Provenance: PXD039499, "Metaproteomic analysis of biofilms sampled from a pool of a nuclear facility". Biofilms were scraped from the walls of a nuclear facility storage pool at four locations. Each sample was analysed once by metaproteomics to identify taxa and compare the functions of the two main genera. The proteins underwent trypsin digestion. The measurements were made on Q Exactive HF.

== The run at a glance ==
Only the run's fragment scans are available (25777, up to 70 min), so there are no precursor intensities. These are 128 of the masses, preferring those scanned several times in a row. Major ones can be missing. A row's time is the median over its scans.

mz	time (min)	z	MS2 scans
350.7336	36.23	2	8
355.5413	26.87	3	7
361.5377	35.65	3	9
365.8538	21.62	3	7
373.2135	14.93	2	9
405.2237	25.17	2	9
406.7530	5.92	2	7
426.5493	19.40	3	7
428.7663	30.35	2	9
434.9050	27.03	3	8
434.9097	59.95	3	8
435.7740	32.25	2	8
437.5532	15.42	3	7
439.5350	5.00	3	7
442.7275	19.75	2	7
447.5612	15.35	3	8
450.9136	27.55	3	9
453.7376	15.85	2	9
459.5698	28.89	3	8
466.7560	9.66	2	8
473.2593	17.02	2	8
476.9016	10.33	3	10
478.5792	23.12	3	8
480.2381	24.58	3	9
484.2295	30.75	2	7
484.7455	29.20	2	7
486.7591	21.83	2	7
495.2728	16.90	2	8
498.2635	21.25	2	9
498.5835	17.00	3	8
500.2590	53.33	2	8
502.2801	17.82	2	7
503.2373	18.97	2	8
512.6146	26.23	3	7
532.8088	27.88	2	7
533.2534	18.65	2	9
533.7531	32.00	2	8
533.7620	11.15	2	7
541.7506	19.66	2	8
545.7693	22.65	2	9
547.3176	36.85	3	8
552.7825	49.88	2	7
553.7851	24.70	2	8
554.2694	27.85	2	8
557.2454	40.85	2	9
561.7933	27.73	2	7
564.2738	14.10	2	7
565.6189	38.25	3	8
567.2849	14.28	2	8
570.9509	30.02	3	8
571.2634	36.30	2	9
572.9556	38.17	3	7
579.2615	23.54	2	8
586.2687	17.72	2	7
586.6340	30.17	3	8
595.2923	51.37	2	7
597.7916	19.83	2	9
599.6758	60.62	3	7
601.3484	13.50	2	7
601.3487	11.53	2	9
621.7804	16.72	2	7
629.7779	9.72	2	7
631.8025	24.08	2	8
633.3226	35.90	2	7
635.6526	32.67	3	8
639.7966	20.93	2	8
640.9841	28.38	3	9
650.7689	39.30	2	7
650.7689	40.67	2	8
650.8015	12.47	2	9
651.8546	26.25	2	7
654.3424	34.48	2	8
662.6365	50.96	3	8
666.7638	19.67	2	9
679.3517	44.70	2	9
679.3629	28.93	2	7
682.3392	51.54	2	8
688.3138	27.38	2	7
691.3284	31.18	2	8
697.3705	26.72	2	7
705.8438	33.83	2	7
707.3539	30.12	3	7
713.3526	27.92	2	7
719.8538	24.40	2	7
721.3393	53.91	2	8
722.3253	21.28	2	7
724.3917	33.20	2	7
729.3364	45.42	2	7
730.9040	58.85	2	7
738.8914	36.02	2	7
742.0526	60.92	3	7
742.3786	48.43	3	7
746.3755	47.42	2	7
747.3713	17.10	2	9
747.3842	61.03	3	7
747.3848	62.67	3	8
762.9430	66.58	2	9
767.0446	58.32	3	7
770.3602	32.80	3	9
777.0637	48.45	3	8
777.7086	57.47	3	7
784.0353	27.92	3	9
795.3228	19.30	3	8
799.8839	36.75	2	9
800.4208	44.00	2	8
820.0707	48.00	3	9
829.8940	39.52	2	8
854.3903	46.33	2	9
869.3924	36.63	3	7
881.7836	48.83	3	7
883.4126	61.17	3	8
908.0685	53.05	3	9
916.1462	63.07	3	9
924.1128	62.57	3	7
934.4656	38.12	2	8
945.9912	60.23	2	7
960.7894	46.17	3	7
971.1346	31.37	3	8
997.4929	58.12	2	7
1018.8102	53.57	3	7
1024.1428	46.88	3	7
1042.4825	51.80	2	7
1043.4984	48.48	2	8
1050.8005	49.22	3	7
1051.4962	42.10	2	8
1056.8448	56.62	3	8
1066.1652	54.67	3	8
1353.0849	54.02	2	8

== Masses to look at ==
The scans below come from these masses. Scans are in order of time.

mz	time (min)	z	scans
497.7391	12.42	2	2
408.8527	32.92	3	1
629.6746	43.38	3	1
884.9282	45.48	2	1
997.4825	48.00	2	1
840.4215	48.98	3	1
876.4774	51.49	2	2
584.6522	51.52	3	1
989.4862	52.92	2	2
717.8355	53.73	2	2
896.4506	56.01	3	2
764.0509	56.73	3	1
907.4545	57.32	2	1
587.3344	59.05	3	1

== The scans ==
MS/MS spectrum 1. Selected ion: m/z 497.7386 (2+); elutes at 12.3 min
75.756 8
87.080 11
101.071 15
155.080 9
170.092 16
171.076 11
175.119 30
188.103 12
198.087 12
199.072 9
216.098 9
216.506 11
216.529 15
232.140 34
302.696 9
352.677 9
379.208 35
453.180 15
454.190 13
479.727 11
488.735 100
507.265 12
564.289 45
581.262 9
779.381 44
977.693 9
Labelled peaks: y(1) 175.119, y(2) 232.140, y(3) 379.208, y(4) 507.265, y(5) 564.289, y(8) 779.381, b(2) 216.098, y(7)-H2O 2+ 352.677, b(2)-H2O 198.087, b(2)-NH3 199.072, a(1) 101.071, a(2) 188.103, precursor-H2O 2+ 488.735
Rank 1: QSGGTGQFGR, probability 0.99

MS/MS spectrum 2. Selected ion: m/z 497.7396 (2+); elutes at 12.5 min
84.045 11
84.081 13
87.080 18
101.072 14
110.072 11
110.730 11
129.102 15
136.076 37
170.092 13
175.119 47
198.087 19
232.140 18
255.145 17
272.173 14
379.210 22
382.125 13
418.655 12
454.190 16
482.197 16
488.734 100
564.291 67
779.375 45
Same precursor as scan 1 and at about the same time. The peaks in common include scan 1's y(1), y(2), y(3), y(5) and y(8).
Labelled peaks: y(1) 175.119, y(2) 232.140, y(3) 379.210, y(5) 564.291, y(8) 779.375, b(2)-H2O 198.087, a(1) 101.072, precursor-H2O 2+ 488.734, imm(Q-NH3) 84.045
Rank 1: QSGGTGQFGR, probability 0.99

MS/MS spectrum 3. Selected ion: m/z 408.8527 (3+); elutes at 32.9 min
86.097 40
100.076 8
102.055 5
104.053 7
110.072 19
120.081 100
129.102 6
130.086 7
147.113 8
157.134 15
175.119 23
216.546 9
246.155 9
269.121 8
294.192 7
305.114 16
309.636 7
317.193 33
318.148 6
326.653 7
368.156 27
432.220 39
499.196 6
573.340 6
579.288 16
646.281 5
Labelled peaks: y(1) 175.119, y(2) 246.155, y(3) 317.193, y(4) 432.220, y(5) 579.288, b(3) 368.156, b(4) 499.196, imm(E) 102.055, imm(M) 104.053, imm(H) 110.072, imm(F) 120.081
Rank 1: TEHMFFDAAR, probability 0.99

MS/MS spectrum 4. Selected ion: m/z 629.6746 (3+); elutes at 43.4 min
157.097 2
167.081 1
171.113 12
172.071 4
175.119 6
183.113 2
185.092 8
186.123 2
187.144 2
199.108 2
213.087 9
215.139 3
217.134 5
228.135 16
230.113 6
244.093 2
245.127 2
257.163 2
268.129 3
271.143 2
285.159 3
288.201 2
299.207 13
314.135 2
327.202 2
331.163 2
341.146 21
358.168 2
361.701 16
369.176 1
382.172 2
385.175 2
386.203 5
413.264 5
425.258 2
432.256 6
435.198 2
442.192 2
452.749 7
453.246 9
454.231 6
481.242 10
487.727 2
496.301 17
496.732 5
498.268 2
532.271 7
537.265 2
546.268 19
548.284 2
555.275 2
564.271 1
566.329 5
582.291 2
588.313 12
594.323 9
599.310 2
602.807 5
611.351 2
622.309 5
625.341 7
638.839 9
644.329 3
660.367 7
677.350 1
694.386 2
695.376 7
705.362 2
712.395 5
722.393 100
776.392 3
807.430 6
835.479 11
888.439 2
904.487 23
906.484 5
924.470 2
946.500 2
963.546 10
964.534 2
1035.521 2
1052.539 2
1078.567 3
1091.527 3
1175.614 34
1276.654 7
Labelled peaks: y(1) 175.119, y(2) 288.201, y(3) 425.258, y(4) 496.301, y(5) 625.341, y(6) 722.393, y(6) 2+ 361.701, y(7) 835.479, y(8) 963.546, y(9) 1078.567, y(10) 1175.614, y(10) 2+ 588.313, y(11) 1276.654, y(11) 2+ 638.839, y(12) 2+ 695.376, b(2) 171.113, b(3) 228.135, b(4) 327.202, b(6) 498.268, b(7) 611.351, b(8) 712.395, b(10) 924.470, b(11) 1052.539, y(6)-NH3 705.362, y(8)-NH3 946.500, b(6)-NH3 481.242, b(7)-NH3 594.323, b(8)-H2O 694.386, b(11)-NH3 1035.521, a(4) 299.207, internal-GV 157.097, internal-GN 172.071, internal-PD-CO 185.092, internal-IT-CO 187.144, internal-TP 199.108, internal-PD 213.087, internal-IT 215.139, internal-DQ 244.093, internal-TPD 314.135, internal-PDQ 341.146, internal-GNIT 386.203, internal-PEAH 435.198, internal-TPDQ 442.192, internal-PDQL 454.231, internal-PEAHI 548.284
Rank 1: LGGVGNITPDQLPEAHIR, probability 0.99

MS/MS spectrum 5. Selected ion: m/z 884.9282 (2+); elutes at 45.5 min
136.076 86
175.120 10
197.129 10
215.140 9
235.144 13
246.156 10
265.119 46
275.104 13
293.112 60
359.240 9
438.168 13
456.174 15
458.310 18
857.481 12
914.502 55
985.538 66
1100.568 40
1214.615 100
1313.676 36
Labelled peaks: y(1) 175.120, y(2) 246.156, y(3) 359.240, y(4) 458.310, y(8) 857.481, y(9) 914.502, y(10) 985.538, y(11) 1100.568, y(12) 1214.615, y(13) 1313.676, b(2) 293.112, b(3) 456.174, b(2)-H2O 275.104, b(3)-H2O 438.168, a(2) 265.119, imm(Y) 136.076
Rank 1: EYYVNDAGGQVDVLAR, probability 0.99

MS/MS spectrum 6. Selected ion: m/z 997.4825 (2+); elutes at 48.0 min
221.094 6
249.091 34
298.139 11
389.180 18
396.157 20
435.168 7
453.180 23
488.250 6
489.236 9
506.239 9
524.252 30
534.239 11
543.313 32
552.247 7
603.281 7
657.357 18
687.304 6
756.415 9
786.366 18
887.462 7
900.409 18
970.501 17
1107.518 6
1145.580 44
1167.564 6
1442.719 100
Labelled peaks: y(5) 543.313, y(6) 657.357, y(7) 756.415, y(10) 1145.580, y(13) 1442.719, b(2) 249.091, b(3) 396.157, b(4) 453.180, b(5) 552.247, b(4)-CH4SO 389.180, b(4)-H2O 435.168, b(5)-CH4SO 488.250, b(5)-H2O 534.239, a(2) 221.094, a(5) 524.252, internal-PAE 298.139, internal-PYEV 489.236
Rank 1: M(+15.99)TFGVPAEPYEVNPAVEK, probability 0.90

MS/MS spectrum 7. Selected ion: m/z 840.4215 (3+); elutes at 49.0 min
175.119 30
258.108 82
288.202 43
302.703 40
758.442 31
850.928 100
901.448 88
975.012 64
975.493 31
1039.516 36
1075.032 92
Labelled peaks: y(1) 175.119, y(2) 288.202, y(15) 2+ 850.928, y(16) 2+ 901.448, y(18) 2+ 1039.516, y(19) 2+ 1075.032, b(3) 258.108
Rank 1: AGEIAEFTGISSPYEAPERPEIR, probability 0.90

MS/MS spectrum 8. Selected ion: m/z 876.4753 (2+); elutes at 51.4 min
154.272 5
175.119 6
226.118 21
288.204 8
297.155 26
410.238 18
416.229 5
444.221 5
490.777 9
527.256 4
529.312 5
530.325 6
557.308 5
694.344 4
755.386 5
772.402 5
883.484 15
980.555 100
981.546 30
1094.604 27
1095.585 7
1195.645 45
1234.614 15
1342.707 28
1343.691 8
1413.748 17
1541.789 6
Labelled peaks: y(1) 175.119, y(2) 288.204, y(4) 530.325, y(8) 883.484, y(9) 980.555, y(9) 2+ 490.777, y(10) 1094.604, y(11) 1195.645, y(12) 1342.707, y(13) 1413.748, y(14) 1541.789, b(4) 410.238, b(5) 557.308, b(7) 772.402, b(7)-NH3 755.386, a(5) 529.312, internal-PQ 226.118, internal-PQA 297.155, internal-PQAF 444.221
Rank 1: LPQAFTNPPNAALEIR, probability 0.99

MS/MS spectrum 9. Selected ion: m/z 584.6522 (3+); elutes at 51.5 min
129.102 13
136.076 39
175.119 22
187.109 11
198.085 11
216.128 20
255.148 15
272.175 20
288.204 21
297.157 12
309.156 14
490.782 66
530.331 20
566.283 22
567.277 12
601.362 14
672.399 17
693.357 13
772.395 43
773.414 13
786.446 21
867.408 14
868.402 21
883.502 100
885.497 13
The same neutral mass as scan 8, in a different charge state and at about the same time. Recurring here: scan 8's b(7), y(1), y(2), y(4), y(8) and y(9) 2+.
Labelled peaks: y(1) 175.119, y(2) 288.204, y(4) 530.331, y(5) 601.362, y(6) 672.399, y(7) 786.446, y(8) 883.502, y(9) 2+ 490.782, b(7) 772.395, internal-PQA 297.157, internal-NPP 309.156
Rank 1: LPQAFTNPPNAALEIR, probability 0.99

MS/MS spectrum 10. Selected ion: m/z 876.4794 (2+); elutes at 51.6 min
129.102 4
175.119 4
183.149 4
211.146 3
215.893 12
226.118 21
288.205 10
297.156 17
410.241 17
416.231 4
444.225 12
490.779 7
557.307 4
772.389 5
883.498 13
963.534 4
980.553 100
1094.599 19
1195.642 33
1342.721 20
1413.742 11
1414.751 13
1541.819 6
Same precursor as scan 8 and at about the same time. Shared peaks include that scan's y(8), y(9), y(9) 2+, y(10), y(11), y(12), y(13) and y(14).
Labelled peaks: y(1) 175.119, y(2) 288.205, y(8) 883.498, y(9) 980.553, y(9) 2+ 490.779, y(10) 1094.599, y(11) 1195.642, y(12) 1342.721, y(13) 1413.742, y(14) 1541.819, b(2) 211.146, b(4) 410.241, b(5) 557.307, b(7) 772.389, y(9)-NH3 963.534, a(2) 183.149, internal-PQ 226.118, internal-PQA 297.156, internal-PQAF 444.225, y(13) M+1 1414.751
Rank 1: LPQAFTNPPNAALEIR, probability 0.99

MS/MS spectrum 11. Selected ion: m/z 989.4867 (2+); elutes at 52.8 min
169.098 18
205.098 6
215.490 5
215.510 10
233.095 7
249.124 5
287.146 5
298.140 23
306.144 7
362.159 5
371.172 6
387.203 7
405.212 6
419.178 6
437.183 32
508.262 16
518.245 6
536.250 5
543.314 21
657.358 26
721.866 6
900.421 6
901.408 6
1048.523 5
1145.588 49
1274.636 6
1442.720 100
Compared with scan 6, this peptide measures about 15.99 Da lighter. Recurring here: scan 6's y(5), y(6), y(10) and y(13). Shifted by that mass: that scan's b(2) to 233.095, b(4) to 437.183, b(5) to 536.250.
Labelled peaks: y(5) 543.314, y(6) 657.358, y(9) 1048.523, y(10) 1145.588, y(11) 1274.636, y(13) 1442.720, y(13) 2+ 721.866, b(2) 233.095, b(4) 437.183, b(5) 536.250, b(3)-H2O 362.159, b(4)-H2O 419.178, b(5)-H2O 518.245, a(2) 205.098, a(5) 508.262, internal-PA 169.098, internal-TF 249.124, internal-PAE 298.140, internal-TFG 306.144, internal-TFGV 405.212
Rank 1: MTFGVPAEPYEVNPAVEK, probability 0.90

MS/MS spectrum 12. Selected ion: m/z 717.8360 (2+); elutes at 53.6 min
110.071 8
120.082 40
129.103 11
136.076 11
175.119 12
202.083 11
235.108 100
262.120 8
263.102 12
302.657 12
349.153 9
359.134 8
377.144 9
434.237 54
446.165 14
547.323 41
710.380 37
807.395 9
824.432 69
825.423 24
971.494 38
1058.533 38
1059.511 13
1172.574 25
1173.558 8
Labelled peaks: y(1) 175.119, y(4) 434.237, y(5) 547.323, y(6) 710.380, y(7) 824.432, y(8) 971.494, y(9) 1058.533, y(10) 1172.574, b(2) 263.102, b(3) 377.144, y(7)-NH3 807.395, b(3)-H2O 359.134, b(4)-H2O 446.165, a(2) 235.108, a(3) 349.153, internal-NS 202.083, internal-FN 262.120, imm(F) 120.082, imm(Y) 136.076
Rank 1: DFNSFNYLGTTR, probability 0.99

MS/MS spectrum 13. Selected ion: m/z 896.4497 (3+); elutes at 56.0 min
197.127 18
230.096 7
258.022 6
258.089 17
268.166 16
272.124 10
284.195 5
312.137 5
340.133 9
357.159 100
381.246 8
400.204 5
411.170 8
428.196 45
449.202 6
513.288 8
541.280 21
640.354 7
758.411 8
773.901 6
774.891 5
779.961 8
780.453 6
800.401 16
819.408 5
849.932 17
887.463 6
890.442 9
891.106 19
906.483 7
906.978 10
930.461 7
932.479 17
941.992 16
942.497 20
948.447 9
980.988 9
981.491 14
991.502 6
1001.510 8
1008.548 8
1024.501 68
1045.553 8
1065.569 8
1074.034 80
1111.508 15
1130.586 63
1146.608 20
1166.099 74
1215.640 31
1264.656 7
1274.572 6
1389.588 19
Labelled peaks: y(4) 449.202, y(7) 819.408, y(8) 932.479, y(9) 1045.553, y(10) 1146.608, y(13) 2+ 773.901, y(16) 2+ 930.461, y(17) 2+ 980.988, y(18) 2+ 1024.501, y(19) 2+ 1074.034, y(20) 2+ 1130.586, y(21) 2+ 1166.099, y(22) 2+ 1215.640, b(2) 258.089, b(3) 357.159, b(4) 428.196, b(5) 541.280, b(6) 640.354, a(2) 230.096, a(4) 400.204, a(5) 513.288, precursor-H2O 3+ 890.442, internal-PV 197.127, internal-PVA 268.166, internal-VAL 284.195, y(17) 2+ M+1 981.491
Rank 1: C(+57.02)PVALVSTSPEREDTILVRDPFAD, probability 0.99

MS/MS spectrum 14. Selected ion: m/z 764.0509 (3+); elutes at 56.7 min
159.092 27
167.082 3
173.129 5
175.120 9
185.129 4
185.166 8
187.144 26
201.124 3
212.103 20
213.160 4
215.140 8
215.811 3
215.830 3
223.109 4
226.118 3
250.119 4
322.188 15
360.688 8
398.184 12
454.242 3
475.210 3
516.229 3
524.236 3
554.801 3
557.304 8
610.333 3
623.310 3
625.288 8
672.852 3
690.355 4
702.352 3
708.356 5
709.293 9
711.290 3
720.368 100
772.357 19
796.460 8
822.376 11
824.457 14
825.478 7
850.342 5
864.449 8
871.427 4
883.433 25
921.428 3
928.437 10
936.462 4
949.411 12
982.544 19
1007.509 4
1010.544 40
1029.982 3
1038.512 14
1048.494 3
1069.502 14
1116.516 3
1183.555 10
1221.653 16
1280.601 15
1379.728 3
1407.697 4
Labelled peaks: y(1) 175.120, y(2) 322.188, y(3) 2+ 226.118, y(5) 623.310, y(6) 720.368, y(6) 2+ 360.688, y(7) 883.433, y(8) 1069.502, y(9) 1183.555, y(10) 1280.601, y(17) 2+ 1038.512, b(2) 215.140, b(5) 557.304, b(8) 824.457, b(9) 1010.544, b(11) 1221.653, y(6)-H2O 702.352, y(15)-H2O 2+ 936.462, a(2) 187.144, a(9) 982.544, internal-LA 185.129, internal-PN 212.103, internal-WPN 398.184, internal-PGLW 454.242, imm(W) 159.092
Rank 1: TLADRPGLWPNWYPTAEFR, probability 0.99

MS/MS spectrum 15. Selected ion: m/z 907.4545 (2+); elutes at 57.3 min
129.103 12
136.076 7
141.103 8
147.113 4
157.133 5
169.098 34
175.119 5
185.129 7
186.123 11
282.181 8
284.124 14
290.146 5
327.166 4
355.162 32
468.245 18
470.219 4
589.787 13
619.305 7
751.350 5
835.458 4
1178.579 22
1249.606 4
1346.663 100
Labelled peaks: y(1) 175.119, y(2) 290.146, y(5) 619.305, y(10) 1178.579, y(10) 2+ 589.787, y(11) 1249.606, y(12) 1346.663, b(3) 284.124, b(4) 355.162, b(5) 468.245, a(4) 327.166, internal-PA-CO 141.103, internal-AL-CO 157.133, internal-PA 169.098, internal-AL 185.129, internal-PAL 282.181
Rank 1: ADPALPAPFTVDTLDDR, probability 0.98

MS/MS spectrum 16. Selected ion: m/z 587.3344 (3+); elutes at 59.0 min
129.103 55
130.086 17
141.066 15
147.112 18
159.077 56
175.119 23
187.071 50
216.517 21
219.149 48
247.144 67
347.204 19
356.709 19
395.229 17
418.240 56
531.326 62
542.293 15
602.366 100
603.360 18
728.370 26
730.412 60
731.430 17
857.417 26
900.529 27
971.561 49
Labelled peaks: y(1) 175.119, y(3) 347.204, y(4) 418.240, y(5) 531.326, y(6) 602.366, y(7) 730.412, y(9) 900.529, y(10) 971.561, b(2) 247.144, y(7)-H2O 2+ 356.709, a(2) 219.149
Rank 1: VFVMGVGVAGLQAIATAR, probability 0.99

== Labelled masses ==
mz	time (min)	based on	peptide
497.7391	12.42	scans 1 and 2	QSGGTGQFGR
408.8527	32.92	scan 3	TEHMFFDAAR
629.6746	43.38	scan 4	LGGVGNITPDQLPEAHIR
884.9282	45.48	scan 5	EYYVNDAGGQVDVLAR
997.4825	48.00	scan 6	M(+15.99)TFGVPAEPYEVNPAVEK
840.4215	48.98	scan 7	AGEIAEFTGISSPYEAPERPEIR
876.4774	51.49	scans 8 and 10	LPQAFTNPPNAALEIR
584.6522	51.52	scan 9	LPQAFTNPPNAALEIR
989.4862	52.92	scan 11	MTFGVPAEPYEVNPAVEK
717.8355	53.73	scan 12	DFNSFNYLGTTR
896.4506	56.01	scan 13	C(+57.02)PVALVSTSPEREDTILVRDPFAD
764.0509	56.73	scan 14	TLADRPGLWPNWYPTAEFR
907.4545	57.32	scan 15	ADPALPAPFTVDTLDDR
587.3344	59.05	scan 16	VFVMGVGVAGLQAIATAR